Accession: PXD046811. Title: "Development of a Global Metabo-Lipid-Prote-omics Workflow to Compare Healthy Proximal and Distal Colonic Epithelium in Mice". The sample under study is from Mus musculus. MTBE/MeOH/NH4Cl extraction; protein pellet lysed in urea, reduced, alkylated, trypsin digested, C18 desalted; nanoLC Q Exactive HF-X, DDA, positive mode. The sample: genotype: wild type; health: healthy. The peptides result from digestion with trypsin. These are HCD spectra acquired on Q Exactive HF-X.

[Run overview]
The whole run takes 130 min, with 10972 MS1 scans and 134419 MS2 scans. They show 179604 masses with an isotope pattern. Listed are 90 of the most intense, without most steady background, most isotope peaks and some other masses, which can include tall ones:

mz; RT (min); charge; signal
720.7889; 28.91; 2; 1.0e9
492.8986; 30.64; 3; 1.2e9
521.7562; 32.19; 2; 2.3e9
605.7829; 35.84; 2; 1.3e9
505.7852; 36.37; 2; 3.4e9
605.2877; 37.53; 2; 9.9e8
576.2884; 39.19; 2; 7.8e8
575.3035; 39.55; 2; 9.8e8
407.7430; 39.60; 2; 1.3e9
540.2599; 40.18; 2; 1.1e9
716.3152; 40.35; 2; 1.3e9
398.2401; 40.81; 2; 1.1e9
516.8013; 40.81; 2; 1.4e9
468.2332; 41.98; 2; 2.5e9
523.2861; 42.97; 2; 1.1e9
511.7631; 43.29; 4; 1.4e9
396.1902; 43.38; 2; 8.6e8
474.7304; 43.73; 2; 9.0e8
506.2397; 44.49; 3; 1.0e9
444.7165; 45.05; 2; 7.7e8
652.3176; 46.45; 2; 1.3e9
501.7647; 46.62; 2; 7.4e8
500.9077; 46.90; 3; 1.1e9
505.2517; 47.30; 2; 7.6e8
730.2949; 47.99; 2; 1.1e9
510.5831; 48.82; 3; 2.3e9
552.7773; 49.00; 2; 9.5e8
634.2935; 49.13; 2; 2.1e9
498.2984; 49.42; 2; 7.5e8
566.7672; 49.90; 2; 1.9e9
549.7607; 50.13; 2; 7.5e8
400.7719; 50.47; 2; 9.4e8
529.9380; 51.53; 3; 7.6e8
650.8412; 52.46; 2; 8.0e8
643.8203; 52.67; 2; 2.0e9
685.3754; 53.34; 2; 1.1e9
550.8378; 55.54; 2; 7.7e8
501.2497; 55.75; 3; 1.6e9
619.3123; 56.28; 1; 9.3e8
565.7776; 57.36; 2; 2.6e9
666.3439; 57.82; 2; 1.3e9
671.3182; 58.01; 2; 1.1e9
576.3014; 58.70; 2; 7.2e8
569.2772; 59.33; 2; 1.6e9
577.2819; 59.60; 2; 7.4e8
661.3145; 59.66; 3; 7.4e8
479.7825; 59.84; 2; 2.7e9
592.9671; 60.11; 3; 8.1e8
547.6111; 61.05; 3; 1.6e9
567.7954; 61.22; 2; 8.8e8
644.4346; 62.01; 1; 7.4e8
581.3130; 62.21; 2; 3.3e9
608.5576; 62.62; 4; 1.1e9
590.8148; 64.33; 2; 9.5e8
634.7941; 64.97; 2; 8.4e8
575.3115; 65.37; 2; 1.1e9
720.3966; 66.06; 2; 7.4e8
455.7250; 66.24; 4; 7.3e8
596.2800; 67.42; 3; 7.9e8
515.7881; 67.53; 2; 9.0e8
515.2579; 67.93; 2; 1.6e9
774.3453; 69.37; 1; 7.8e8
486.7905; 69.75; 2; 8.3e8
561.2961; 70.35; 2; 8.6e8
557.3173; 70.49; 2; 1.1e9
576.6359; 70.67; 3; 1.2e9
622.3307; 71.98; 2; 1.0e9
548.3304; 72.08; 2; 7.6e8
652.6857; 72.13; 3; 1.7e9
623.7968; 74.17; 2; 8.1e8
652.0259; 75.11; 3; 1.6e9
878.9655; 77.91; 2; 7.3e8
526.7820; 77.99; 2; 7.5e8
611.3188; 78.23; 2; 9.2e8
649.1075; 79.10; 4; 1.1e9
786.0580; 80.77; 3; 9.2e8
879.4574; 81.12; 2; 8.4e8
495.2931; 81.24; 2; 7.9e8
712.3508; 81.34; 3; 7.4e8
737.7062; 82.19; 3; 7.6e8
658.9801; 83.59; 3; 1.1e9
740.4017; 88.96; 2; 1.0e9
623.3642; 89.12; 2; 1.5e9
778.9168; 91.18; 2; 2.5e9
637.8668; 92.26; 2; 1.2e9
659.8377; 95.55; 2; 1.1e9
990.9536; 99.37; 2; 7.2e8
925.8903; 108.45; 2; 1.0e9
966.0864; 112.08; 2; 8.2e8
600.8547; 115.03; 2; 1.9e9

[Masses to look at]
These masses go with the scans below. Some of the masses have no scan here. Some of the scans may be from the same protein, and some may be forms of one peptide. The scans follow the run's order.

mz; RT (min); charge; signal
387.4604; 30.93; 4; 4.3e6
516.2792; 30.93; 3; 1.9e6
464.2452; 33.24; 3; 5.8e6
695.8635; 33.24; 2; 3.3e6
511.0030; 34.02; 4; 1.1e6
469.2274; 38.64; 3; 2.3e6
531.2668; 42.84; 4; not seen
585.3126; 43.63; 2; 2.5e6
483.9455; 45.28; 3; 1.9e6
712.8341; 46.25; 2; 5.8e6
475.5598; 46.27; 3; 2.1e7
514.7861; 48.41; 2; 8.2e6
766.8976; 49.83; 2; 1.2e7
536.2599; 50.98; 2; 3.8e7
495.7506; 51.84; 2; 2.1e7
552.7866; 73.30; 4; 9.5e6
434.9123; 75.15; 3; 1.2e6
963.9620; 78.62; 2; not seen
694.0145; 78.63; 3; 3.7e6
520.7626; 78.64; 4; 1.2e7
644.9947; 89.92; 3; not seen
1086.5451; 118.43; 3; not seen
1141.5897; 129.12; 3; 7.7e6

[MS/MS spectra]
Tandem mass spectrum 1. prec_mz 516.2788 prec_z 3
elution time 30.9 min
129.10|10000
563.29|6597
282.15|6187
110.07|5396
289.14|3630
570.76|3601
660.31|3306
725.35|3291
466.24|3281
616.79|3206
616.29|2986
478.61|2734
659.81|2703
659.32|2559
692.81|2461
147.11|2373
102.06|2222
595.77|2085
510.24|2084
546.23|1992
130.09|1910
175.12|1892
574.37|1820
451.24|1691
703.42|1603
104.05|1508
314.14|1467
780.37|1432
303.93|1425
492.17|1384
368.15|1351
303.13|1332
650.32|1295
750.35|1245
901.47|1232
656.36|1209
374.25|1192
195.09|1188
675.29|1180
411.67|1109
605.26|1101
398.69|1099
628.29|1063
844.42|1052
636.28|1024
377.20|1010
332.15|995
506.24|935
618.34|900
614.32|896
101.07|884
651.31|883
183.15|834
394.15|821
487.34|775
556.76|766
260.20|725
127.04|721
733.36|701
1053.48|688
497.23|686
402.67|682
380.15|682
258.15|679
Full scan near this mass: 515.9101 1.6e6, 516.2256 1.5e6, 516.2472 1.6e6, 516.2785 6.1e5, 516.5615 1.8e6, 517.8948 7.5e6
Likeliest peptide: LRNTETEESLAKR
Conf.: fairly confident
Alternative assignments: none found
Peaks accounted for: 102.06 -> immonium E, 175.12 -> y(1), 374.25 -> y(3), 487.34 -> y(4), 574.37 -> y(5), 614.32 -> b(5), 703.42 -> y(6), 844.42 -> b(7)

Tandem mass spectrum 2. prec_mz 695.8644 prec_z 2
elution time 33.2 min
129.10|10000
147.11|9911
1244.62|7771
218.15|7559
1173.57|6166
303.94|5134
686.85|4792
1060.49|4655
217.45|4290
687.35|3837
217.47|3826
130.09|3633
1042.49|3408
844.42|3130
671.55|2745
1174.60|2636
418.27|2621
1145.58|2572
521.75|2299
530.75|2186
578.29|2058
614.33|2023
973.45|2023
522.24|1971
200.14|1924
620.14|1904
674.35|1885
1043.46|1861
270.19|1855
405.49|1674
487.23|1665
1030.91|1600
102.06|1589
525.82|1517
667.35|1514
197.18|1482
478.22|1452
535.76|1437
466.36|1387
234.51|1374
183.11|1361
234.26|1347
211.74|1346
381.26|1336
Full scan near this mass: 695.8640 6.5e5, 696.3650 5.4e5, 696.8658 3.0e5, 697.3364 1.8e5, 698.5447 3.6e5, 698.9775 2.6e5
Relative to scan 1, the neutral mass is about 156.10 Da lighter. Shared peaks include scan 1's b(5) and b(7). Shifted by that mass: scan 1's y(3) to 218.15 (y(2) here), y(5) to 418.27 (y(4) here).
Likeliest peptide: LRNTETEESLAK
Conf.: confident
Alternative assignments: none found
Peaks accounted for: 102.06 -> immonium E, 129.10 -> y(1)-H2O, 130.09 -> y(1)-NH3, 147.11 -> y(1), 200.14 -> y(2)-H2O, 218.15 -> y(2), 270.19 -> b(2), 418.27 -> y(4), 487.23 -> b(8)++, 521.75 -> b(9)-H2O++, 522.24 -> b(9)-NH3++, 530.75 -> b(9)++, 578.29 -> b(10)-H2O++, 614.33 -> b(5), 686.85 -> prec-H2O++, 687.35 -> prec-NH3++, 844.42 -> b(7), 973.45 -> b(8), 1042.49 -> b(9)-H2O, 1043.46 -> b(9)-NH3, 1060.49 -> b(9), 1145.58 -> a(10), 1173.57 -> b(10), 1244.62 -> b(11)

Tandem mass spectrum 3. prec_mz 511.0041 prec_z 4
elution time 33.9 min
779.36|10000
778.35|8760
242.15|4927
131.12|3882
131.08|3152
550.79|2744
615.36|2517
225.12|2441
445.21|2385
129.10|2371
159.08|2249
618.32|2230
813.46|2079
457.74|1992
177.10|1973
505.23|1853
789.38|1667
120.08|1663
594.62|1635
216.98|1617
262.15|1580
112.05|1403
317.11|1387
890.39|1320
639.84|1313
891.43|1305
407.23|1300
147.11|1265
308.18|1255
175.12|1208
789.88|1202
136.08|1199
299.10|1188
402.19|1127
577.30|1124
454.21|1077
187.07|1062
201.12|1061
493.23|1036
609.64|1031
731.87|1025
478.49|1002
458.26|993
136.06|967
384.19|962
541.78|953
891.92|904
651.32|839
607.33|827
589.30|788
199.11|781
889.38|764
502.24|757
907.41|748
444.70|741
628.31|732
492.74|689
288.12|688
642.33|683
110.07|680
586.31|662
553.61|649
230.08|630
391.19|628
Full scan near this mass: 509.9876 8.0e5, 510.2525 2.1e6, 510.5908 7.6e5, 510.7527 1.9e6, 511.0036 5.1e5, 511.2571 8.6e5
Likeliest peptide: SAVGFDYQGKTEKHESQK with an M+2 precursor
Conf.: fairly confident
Alternative assignments: none found
Peaks accounted for: 110.07 -> immonium H, 120.08 -> immonium F, 129.10 -> y(1)-H2O, 131.08 -> a(2), 136.08 -> immonium Y, 147.11 -> y(1), 159.08 -> b(2), 577.30 -> y(10)-H2O++, 586.31 -> y(10)++, 594.62 -> y(15)+++, 628.31 -> y(5), 651.32 -> y(17)+++, 731.87 -> y(12)++, 789.38 -> y(13)++, 891.43 -> y(15)++

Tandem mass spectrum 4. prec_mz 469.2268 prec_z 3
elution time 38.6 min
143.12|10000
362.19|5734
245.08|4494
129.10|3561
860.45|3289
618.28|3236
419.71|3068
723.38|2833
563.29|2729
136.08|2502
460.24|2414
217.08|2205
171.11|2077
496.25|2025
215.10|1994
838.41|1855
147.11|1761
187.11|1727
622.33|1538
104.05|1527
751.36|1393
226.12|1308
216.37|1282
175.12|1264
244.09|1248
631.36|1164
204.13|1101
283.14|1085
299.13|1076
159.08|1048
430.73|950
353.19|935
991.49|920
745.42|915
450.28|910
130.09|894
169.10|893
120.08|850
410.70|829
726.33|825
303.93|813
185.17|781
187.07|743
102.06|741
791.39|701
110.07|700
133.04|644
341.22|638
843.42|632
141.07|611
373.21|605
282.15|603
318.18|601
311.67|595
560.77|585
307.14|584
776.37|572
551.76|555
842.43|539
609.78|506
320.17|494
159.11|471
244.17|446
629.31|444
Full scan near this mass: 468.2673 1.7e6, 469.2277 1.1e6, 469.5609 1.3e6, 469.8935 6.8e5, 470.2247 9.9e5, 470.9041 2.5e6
Likeliest peptide: AVDEMN[Deamidated]GKELNGK
Conf.: confident
Alternative assignments: none found
Peaks accounted for: 102.06 -> immonium E, 104.05 -> immonium M, 129.10 -> y(1)-H2O, 130.09 -> y(1)-NH3, 143.12 -> a(2), 147.11 -> y(1), 171.11 -> b(2), 187.11 -> y(2)-NH3, 204.13 -> y(2), 318.18 -> y(3), 373.21 -> y(7)++, 430.73 -> y(8)++, 496.25 -> y(9)++, 551.76 -> y(10)-H2O++, 560.77 -> y(10)++, 618.28 -> y(11)++, 745.42 -> y(7), 842.43 -> y(8)-H2O, 843.42 -> y(8)-NH3, 860.45 -> y(8), 991.49 -> y(9)

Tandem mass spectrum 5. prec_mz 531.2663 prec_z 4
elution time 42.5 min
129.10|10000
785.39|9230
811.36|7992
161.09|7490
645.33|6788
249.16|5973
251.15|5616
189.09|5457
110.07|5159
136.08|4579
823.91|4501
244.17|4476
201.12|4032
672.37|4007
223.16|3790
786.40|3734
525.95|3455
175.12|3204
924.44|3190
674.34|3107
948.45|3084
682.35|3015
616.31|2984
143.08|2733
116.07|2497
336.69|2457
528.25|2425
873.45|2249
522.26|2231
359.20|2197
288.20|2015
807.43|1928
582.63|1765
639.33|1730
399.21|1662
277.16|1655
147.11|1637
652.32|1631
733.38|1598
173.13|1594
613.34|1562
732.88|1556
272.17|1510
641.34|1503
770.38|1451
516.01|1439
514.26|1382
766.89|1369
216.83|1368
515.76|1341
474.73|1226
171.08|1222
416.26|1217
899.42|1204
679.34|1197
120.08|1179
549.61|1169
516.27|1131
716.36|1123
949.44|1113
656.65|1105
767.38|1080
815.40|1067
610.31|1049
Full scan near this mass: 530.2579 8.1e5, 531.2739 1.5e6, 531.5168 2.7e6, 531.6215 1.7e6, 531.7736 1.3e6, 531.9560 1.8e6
Likeliest peptide: TSSTVNTKFEKEELESHR
Conf.: confident
Alternative assignments: none found
Peaks accounted for: 110.07 -> immonium H, 120.08 -> immonium F, 161.09 -> a(2), 171.08 -> b(2)-H2O, 175.12 -> y(1), 189.09 -> b(2), 399.21 -> y(3), 514.26 -> y(8)++, 528.25 -> y(4), 549.61 -> y(13)+++, 582.63 -> y(14)+++, 616.31 -> y(15)+++, 641.34 -> y(5), 645.33 -> y(16)+++, 652.32 -> y(10)++, 674.34 -> y(17)+++, 716.36 -> y(11)++, 766.89 -> y(12)++, 770.38 -> y(6), 815.40 -> y(13)-NH3++, 823.91 -> y(13)++, 873.45 -> y(14)++, 899.42 -> y(7)

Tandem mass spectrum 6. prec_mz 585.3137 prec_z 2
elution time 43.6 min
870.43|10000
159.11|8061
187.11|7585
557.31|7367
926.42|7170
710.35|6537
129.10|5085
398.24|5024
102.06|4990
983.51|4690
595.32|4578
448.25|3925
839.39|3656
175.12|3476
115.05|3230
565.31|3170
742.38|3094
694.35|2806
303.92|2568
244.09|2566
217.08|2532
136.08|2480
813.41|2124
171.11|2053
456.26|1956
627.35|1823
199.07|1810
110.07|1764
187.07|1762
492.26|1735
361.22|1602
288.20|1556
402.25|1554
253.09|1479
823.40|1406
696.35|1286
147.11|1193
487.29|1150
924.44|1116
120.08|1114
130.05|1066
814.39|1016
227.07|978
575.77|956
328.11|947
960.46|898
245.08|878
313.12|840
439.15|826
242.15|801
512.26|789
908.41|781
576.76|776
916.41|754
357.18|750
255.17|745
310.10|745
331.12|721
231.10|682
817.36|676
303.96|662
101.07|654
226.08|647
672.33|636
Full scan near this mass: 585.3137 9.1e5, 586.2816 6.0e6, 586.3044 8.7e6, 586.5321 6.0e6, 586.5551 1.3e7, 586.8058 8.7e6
Likeliest peptide: SVLGADTQPGPK
Conf.: confident
Alternative assignments: none found
Peaks accounted for: 101.07 -> immonium Q, 129.10 -> y(1)-H2O, 147.11 -> y(1), 159.11 -> a(2), 187.11 -> b(2), 242.15 -> internal LGA, 244.09 -> internal GAD, 398.24 -> y(4), 492.26 -> y(10)++, 627.35 -> y(6), 742.38 -> y(7), 813.41 -> y(8), 870.43 -> y(9), 983.51 -> y(10)
Another precursor seems to contribute: EDTEEYNLR/2 at m/z 584.76, with 175.12 -> y(1), 245.08 -> b(2), 288.20 -> y(2), 402.25 -> y(3), 565.31 -> y(4), 694.35 -> y(5), 823.40 -> y(6), 924.44 -> y(7)

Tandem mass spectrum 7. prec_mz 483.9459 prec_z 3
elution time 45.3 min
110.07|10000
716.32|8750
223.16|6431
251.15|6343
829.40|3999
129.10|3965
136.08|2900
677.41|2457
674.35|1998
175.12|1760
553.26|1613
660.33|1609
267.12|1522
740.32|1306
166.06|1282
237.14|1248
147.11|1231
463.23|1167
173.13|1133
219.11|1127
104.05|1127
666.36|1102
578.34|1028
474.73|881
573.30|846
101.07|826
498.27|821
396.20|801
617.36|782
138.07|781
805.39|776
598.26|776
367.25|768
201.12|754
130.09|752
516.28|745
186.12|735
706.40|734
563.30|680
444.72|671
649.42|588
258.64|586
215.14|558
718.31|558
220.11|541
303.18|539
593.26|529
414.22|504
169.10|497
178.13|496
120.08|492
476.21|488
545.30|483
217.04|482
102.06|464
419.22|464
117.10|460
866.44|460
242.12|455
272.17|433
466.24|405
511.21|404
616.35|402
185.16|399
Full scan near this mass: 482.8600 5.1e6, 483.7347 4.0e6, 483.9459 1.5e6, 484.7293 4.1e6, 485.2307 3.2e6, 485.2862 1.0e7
Likeliest peptide: AGPRPVVLSGPSGAGK
Conf.: fairly confident
Alternative assignments: none found
Peaks accounted for: 101.07 -> a(2), 129.10 -> y(1)-H2O, 130.09 -> y(1)-NH3, 147.11 -> y(1), 186.12 -> y(2)-H2O, 258.64 -> y(6)++, 419.22 -> y(5), 516.28 -> y(6), 573.30 -> y(7), 578.34 -> b(6), 660.33 -> y(8), 677.41 -> b(7)

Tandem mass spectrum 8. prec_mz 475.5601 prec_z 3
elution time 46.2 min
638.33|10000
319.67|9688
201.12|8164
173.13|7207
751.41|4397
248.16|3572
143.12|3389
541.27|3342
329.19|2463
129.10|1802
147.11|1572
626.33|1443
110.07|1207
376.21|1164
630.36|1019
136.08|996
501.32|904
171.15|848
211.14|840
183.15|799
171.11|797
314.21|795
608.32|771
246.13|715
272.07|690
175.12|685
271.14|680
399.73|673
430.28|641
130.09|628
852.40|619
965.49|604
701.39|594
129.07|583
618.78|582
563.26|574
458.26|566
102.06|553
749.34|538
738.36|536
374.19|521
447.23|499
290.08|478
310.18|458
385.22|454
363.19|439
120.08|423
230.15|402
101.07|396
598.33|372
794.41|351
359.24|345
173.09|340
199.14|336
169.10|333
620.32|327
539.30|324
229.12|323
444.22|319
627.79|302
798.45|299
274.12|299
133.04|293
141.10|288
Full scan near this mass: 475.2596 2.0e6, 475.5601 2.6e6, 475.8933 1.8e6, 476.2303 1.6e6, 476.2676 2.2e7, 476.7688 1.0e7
Likeliest peptide: AVEC[Carbamidomethyl]LNYQHYK
Conf.: fairly confident
Alternative assignments: none found
Peaks accounted for: 101.07 -> immonium Q, 102.06 -> immonium E, 110.07 -> immonium H, 129.10 -> y(1)-H2O, 130.09 -> y(1)-NH3, 133.04 -> immonium C(cam), 136.08 -> immonium Y, 143.12 -> a(2), 147.11 -> y(1), 171.11 -> b(2), 310.18 -> y(2), 447.23 -> y(3), 563.26 -> y(8)++, 618.78 -> y(9)-H2O++, 627.79 -> y(9)++, 738.36 -> y(5), 852.40 -> y(6), 965.49 -> y(7)

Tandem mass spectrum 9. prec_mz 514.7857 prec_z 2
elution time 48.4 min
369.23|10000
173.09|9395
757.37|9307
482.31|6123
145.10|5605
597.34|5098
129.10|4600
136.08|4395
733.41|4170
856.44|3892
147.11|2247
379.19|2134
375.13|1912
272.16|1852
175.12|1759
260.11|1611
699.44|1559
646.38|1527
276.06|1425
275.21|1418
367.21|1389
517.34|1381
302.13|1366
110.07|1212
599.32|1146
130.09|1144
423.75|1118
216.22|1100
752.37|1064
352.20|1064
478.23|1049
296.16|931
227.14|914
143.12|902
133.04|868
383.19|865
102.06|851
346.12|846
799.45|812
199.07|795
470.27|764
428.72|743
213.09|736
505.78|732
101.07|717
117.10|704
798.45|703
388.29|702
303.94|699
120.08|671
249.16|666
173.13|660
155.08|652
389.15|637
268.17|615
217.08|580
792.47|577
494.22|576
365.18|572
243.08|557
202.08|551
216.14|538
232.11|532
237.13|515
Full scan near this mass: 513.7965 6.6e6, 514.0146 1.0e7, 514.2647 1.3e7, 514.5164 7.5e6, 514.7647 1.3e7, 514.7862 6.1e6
Likeliest peptide: [Gln->pyro-Glu]-QALSEEIKK
Conf.: confident
Alternative assignments: none found
Peaks accounted for: 101.07 -> immonium Q, 102.06 -> immonium E, 129.10 -> y(1)-H2O, 130.09 -> y(1)-NH3, 147.11 -> y(1), 155.08 -> a(2), 268.17 -> a(3), 275.21 -> y(2), 296.16 -> b(3), 365.18 -> b(4)-H2O, 367.21 -> y(6)++, 383.19 -> b(4), 388.29 -> y(3), 423.75 -> y(7)++, 494.22 -> b(5)-H2O, 505.78 -> prec-H2O++, 517.34 -> y(4), 646.38 -> y(5), 733.41 -> y(6)
Another precursor seems to contribute: TAVC[Carbamidomethyl]DIPPR/2 at m/z 514.76, with 173.09 -> b(2), 175.12 -> y(1), 272.16 -> b(3), 369.23 -> y(3), 482.31 -> y(4), 597.34 -> y(5), 757.37 -> y(6), 856.44 -> y(7)

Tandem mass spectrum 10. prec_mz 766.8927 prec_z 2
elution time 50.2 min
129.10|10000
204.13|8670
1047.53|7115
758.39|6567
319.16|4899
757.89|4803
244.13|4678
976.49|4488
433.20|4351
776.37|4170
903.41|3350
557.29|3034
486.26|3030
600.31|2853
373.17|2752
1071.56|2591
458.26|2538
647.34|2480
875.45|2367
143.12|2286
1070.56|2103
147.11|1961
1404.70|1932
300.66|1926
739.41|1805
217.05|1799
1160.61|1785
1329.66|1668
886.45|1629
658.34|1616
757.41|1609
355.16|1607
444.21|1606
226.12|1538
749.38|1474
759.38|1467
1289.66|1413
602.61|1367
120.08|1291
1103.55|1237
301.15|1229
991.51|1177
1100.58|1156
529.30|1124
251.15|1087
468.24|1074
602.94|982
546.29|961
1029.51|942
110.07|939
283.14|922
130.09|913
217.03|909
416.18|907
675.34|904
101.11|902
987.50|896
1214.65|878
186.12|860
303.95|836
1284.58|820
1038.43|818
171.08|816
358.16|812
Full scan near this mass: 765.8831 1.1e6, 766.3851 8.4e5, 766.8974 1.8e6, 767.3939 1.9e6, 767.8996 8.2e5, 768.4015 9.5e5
Likeliest peptide: KAVEEMNGKDLNGK
Conf.: fairly confident
Alternative assignments: none found
Peaks accounted for: 101.11 -> a(1), 129.10 -> y(1)-H2O, 130.09 -> y(1)-NH3, 147.11 -> y(1), 186.12 -> y(2)-H2O, 204.13 -> y(2), 301.15 -> y(3)-NH3, 358.16 -> internal VEE, 529.30 -> a(5), 546.29 -> y(5), 557.29 -> b(5), 757.89 -> prec-H2O++, 758.39 -> prec-NH3++, 976.49 -> y(9), 987.50 -> b(9), 1329.66 -> b(12), 1404.70 -> y(13)
Another precursor seems to contribute: KDEIATVETINNGK/2 at m/z 766.40, with 244.13 -> b(2), 373.17 -> b(3), 486.26 -> b(4), 658.34 -> b(6), 886.45 -> b(8)

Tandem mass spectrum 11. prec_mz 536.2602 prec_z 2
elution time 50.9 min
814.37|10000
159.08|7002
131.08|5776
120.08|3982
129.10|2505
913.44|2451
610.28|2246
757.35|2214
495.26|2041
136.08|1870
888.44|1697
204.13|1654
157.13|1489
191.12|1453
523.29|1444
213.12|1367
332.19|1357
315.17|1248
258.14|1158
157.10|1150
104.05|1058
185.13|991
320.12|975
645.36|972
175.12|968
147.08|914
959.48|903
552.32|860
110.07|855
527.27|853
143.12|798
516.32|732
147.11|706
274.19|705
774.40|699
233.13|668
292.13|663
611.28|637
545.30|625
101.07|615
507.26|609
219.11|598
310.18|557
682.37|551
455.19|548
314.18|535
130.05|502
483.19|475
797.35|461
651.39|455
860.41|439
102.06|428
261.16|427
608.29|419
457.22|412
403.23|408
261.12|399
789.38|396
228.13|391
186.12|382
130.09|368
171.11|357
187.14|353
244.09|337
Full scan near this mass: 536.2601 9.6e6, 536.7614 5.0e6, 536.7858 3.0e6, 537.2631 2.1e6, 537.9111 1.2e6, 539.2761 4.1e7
Likeliest peptide: SAVGFDYQGK
Conf.: confident
Alternative assignments: none found
Peaks accounted for: 101.07 -> immonium Q, 120.08 -> immonium F, 129.10 -> y(1)-H2O, 130.09 -> y(1)-NH3, 131.08 -> a(2), 136.08 -> immonium Y, 143.12 -> internal AV-CO, 147.11 -> y(1), 157.10 -> internal VG, 159.08 -> b(2), 171.11 -> internal AV, 186.12 -> y(2)-H2O, 204.13 -> y(2), 228.13 -> internal AVG, 258.14 -> b(3), 292.13 -> internal YQ, 314.18 -> y(3)-H2O, 315.17 -> b(4), 320.12 -> internal GFD, 332.19 -> y(3), 457.22 -> y(8)++, 483.19 -> internal GFDY, 495.26 -> y(4), 610.28 -> y(5), 757.35 -> y(6), 797.35 -> y(7)-NH3, 814.37 -> y(7), 913.44 -> y(8)

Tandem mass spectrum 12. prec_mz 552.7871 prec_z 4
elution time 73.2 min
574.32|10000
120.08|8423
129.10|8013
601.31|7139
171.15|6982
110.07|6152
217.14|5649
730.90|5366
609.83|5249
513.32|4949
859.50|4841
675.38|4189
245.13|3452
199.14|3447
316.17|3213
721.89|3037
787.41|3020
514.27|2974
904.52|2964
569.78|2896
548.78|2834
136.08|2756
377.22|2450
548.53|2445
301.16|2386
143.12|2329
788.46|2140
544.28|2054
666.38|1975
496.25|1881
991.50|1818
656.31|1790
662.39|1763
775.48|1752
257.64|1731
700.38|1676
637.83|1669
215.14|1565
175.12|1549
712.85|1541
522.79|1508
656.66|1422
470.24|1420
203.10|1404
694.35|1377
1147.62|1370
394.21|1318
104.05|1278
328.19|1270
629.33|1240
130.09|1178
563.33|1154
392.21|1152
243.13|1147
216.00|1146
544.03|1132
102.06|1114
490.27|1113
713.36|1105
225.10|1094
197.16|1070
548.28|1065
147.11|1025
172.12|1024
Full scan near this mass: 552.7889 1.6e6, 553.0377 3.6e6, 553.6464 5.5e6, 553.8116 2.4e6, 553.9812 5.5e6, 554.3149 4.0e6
Likeliest peptide: KLFQEHSSIFGFSVSHTTR
Conf.: confident
Alternative assignments: none found
Peaks accounted for: 102.06 -> immonium E, 110.07 -> immonium H, 120.08 -> immonium F, 257.64 -> y(4)++, 301.16 -> y(5)++, 377.22 -> y(3), 392.21 -> b(6)++, 394.21 -> y(7)++, 470.24 -> b(8)-H2O++, 496.25 -> y(9)++, 514.27 -> y(4), 548.28 -> prec-H2O++++, 548.53 -> prec-NH3++++, 548.78 -> prec-NH3++++ isotope, 569.78 -> y(10)++, 601.31 -> y(5), 629.33 -> b(5)-NH3, 637.83 -> b(11)++, 656.31 -> y(17)+++, 713.36 -> y(13)++, 787.41 -> y(7), 991.50 -> y(9)
Another precursor seems to contribute: MLAITANTLR/2 at m/z 552.32, with 245.13 -> b(2), 316.17 -> b(3), 675.38 -> y(6), 788.46 -> y(7), 859.50 -> y(8)

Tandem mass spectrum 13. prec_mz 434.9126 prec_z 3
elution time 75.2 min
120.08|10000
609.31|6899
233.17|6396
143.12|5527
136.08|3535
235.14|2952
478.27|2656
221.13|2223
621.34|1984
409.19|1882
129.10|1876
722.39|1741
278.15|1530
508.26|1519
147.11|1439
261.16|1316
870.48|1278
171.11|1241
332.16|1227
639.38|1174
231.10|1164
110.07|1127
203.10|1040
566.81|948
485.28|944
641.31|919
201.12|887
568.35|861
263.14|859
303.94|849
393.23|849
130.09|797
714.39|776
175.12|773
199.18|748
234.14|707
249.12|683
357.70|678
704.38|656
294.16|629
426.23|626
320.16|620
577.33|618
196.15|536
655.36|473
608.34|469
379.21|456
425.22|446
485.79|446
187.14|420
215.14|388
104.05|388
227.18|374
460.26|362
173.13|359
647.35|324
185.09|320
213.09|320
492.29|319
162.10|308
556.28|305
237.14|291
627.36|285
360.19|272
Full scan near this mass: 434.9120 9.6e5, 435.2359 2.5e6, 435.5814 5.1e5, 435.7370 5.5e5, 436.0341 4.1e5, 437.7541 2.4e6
Likeliest peptide: AVYVGVHVPFSK
Conf.: confident
Alternative assignments: none found
Peaks accounted for: 110.07 -> immonium H, 120.08 -> immonium F, 129.10 -> y(1)-H2O, 130.09 -> y(1)-NH3, 136.08 -> immonium Y, 143.12 -> a(2), 147.11 -> y(1), 171.11 -> b(2), 234.14 -> y(2), 294.16 -> internal GVH, 320.16 -> internal YVG, 332.16 -> internal PFS, 357.70 -> y(6)++, 393.23 -> internal VGVH, 478.27 -> y(4), 485.28 -> y(9)++, 566.81 -> y(10)++, 577.33 -> y(5), 714.39 -> y(6), 870.48 -> y(8)

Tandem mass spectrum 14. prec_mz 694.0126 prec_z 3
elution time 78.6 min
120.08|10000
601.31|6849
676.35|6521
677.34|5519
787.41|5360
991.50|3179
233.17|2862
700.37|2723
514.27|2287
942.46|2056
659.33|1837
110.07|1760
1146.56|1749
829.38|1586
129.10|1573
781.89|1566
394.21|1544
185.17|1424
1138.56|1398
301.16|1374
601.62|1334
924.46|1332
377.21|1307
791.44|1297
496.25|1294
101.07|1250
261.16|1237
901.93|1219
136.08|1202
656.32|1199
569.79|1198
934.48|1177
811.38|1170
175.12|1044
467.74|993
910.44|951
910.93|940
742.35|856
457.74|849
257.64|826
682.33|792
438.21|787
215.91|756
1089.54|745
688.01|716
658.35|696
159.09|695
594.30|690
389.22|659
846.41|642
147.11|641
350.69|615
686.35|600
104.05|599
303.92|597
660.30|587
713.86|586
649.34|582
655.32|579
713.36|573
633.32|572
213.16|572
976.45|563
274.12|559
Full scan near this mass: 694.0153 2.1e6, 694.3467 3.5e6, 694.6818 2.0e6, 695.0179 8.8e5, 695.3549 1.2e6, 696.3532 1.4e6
Against scan 12, this peptide measures about 128.10 Da lighter. Shared peaks include scan 12's y(5)++, y(7), y(7)++, y(9), y(9)++, y(10)++, y(13)++ and y(17)+++.
Likeliest peptide: LFQEHSSIFGFSVSHTTR
Conf.: confident
Alternative assignments: none found
Peaks accounted for: 101.07 -> immonium Q, 110.07 -> immonium H, 120.08 -> immonium F, 175.12 -> y(1), 233.17 -> a(2), 257.64 -> y(4)++, 261.16 -> b(2), 301.16 -> y(5)++, 350.69 -> y(6)++, 377.21 -> y(3), 389.22 -> b(3), 394.21 -> y(7)++, 467.74 -> y(8)++, 496.25 -> y(9)++, 514.27 -> y(4), 569.79 -> y(10)++, 601.31 -> y(5), 655.32 -> b(5), 656.32 -> y(17)+++, 688.01 -> prec-H2O+++, 700.37 -> y(6), 713.36 -> y(13)++, 713.86 -> y(13)++ isotope, 742.35 -> b(6), 781.89 -> y(14)++, 787.41 -> y(7), 811.38 -> b(7)-H2O, 829.38 -> b(7), 846.41 -> y(15)++, 901.93 -> y(16)-NH3++, 910.44 -> y(16)++, 924.46 -> b(8)-H2O, 934.48 -> y(8), 991.50 -> y(9), 1089.54 -> b(9), 1138.56 -> y(10), 1146.56 -> b(10)

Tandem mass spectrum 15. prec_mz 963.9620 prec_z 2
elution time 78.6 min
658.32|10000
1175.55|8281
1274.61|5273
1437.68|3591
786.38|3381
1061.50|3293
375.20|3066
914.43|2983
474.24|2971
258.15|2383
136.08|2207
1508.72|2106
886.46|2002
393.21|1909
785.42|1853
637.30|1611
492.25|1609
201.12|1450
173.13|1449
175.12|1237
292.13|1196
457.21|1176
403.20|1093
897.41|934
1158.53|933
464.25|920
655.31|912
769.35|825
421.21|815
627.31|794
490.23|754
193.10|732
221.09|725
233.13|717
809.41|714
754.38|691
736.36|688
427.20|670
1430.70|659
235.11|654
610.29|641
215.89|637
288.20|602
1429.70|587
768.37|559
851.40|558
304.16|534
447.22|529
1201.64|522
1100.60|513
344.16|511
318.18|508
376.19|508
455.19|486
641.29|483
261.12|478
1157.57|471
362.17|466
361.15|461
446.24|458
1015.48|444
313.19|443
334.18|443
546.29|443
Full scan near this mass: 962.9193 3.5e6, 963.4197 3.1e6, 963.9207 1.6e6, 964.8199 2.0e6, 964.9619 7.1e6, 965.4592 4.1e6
Likeliest peptide: SLGYASVNFQQLEDAER
Conf.: confident
Alternative assignments: none found
Peaks accounted for: 136.08 -> immonium Y, 173.13 -> a(2), 175.12 -> y(1), 201.12 -> b(2), 258.15 -> b(3), 292.13 -> internal GYA, 304.16 -> y(2), 334.18 -> internal LGY, 375.20 -> y(3), 393.21 -> a(4), 403.20 -> b(4)-H2O, 421.21 -> b(4), 464.25 -> a(5), 474.24 -> b(5)-H2O, 490.23 -> y(4), 492.25 -> b(5)
Another precursor seems to contribute: IVQTYHVNMAGTNPYTTITPQEINGK/3 at m/z 964.15, with 318.18 -> y(3), 785.42 -> y(7), 886.46 -> y(8), 1100.60 -> y(10), 1157.57 -> b(10), 1201.64 -> y(11), 1429.70 -> b(13)

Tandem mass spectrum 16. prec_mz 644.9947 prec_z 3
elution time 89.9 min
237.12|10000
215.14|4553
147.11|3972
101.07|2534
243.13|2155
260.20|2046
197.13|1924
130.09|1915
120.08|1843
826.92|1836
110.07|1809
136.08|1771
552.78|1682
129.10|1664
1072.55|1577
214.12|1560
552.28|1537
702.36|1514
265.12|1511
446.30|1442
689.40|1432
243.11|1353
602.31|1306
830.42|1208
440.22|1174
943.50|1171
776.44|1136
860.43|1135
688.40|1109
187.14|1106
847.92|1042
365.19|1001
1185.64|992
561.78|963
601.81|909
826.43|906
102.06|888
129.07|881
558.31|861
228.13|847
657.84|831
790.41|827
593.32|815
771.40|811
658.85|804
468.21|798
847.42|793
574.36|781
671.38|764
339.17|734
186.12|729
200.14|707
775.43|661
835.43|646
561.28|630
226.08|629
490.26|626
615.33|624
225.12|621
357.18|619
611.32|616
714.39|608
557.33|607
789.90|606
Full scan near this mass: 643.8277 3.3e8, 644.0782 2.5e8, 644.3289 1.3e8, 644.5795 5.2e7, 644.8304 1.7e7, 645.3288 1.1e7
Likeliest peptide: unidentified
Part of the spectrum fits: TYQNLEIELQSHLSMK/3 at m/z 645.33, with 147.11 -> y(1), 265.12 -> b(2), 365.19 -> y(3), 615.33 -> y(5), 702.36 -> y(6), 830.42 -> y(7), 943.50 -> y(8), 1072.55 -> y(9), 1185.64 -> y(10)

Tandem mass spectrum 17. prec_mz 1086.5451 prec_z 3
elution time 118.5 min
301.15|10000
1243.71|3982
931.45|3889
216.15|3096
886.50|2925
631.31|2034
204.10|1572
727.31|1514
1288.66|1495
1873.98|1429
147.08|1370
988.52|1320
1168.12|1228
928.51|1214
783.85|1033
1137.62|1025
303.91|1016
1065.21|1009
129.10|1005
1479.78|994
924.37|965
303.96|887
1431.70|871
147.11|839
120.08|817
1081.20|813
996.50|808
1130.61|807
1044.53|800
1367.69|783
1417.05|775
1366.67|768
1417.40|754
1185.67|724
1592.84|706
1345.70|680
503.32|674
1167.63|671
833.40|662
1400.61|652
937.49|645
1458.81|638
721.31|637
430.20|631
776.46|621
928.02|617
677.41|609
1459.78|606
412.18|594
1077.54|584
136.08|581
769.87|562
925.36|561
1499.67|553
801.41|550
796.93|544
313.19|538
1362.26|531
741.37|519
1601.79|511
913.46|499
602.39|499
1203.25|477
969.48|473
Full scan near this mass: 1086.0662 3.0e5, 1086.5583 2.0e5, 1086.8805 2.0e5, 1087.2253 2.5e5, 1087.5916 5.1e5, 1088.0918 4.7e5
Likeliest peptide: TDM[Oxidation]ESSKEPGLFDLVIINDDLDKAYATLK
Conf.: fairly confident
Alternative assignments: none found
Peaks accounted for: 120.08 -> immonium F, 129.10 -> y(1)-H2O, 136.08 -> immonium Y, 147.11 -> y(1), 727.31 -> b(13)++, 776.46 -> y(7)-H2O, 783.85 -> b(14)++, 796.93 -> y(14)++, 833.40 -> b(15)++, 924.37 -> b(8), 1065.21 -> prec-CH4SO+++, 1137.62 -> y(10), 1167.63 -> y(21)++, 1168.12 -> y(21)++ isotope, 1366.67 -> y(12), 1367.69 -> y(12) isotope, 1479.78 -> y(13), 1592.84 -> y(14)

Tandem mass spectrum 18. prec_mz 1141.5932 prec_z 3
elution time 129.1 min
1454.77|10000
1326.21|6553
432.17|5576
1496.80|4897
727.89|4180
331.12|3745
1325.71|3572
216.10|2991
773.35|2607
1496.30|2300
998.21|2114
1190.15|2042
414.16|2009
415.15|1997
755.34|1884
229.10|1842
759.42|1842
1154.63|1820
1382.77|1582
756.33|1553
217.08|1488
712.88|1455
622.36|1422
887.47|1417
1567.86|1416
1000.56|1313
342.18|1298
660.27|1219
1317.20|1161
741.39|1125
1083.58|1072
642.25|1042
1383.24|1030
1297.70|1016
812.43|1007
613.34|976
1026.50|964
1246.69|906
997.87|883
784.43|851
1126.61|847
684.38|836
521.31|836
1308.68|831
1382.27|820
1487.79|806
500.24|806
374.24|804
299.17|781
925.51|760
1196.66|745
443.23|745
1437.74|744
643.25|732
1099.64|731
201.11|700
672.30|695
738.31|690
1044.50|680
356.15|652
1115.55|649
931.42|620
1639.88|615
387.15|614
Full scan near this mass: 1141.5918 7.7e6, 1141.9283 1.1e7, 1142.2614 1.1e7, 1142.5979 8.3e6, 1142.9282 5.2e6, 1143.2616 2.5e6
Likeliest peptide: no peptide assigned

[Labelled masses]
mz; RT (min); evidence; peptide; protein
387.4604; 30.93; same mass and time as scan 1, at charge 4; LRNTETEESLAKR; Guk1
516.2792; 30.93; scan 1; LRNTETEESLAKR; Guk1
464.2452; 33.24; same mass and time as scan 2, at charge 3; LRNTETEESLAK; Guk1
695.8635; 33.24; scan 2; LRNTETEESLAK; Guk1
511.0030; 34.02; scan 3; SAVGFDYQGKTEKHESQK with an M+2 precursor; Cttn
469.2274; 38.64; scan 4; AVDEMN[Deamidated]GKELNGK; Pabpc1
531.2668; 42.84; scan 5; TSSTVNTKFEKEELESHR; Slc4a7
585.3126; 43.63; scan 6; SVLGADTQPGPK; Kdm3b
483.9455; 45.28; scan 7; AGPRPVVLSGPSGAGK; Guk1
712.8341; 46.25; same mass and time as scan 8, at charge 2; AVEC[Carbamidomethyl]LNYQHYK; Hnrnpk
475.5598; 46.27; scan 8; AVEC[Carbamidomethyl]LNYQHYK; Hnrnpk
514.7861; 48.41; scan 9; [Gln->pyro-Glu]-QALSEEIKK; Guk1
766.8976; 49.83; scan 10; KAVEEMNGKDLNGK; a variant or close relative of Pabpc1
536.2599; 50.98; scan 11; SAVGFDYQGK; Cttn
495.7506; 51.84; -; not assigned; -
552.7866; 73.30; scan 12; KLFQEHSSIFGFSVSHTTR; Guk1
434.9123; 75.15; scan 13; AVYVGVHVPFSK; Slc4a7
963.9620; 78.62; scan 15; SLGYASVNFQQLEDAER; a variant or close relative of Pabpc1
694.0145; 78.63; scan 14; LFQEHSSIFGFSVSHTTR; Guk1
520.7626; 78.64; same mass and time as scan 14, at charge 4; LFQEHSSIFGFSVSHTTR; Guk1
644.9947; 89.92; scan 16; not assigned; -
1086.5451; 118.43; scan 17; TDM[Oxidation]ESSKEPGLFDLVIINDDLDKAYATLK; Guk1
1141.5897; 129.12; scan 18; not assigned; -

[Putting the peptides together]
- Scans 1, 2, 7, 9, 12, 14 and 17: 7 peptides of Guanylate kinase (Guk1, Q64520). These scans cover residues 2-17, 23-41, 136-148 and 154-191 of its 198 residues.
- Scans 3 and 11: 2 peptides of Src substrate cortactin (Cttn, Q60598). These scans cover residues 172-189 of its 546 residues.
- Scans 4, 10 and 15: 3 peptides of Polyadenylate-binding protein 1 (Pabpc1, P29341) or of its close relatives.
- Scans 5 and 13: 2 peptides of Sodium bicarbonate cotransporter 3 (Slc4a7, Q8BTY2). These scans cover residues 29-58 of its 1034 residues.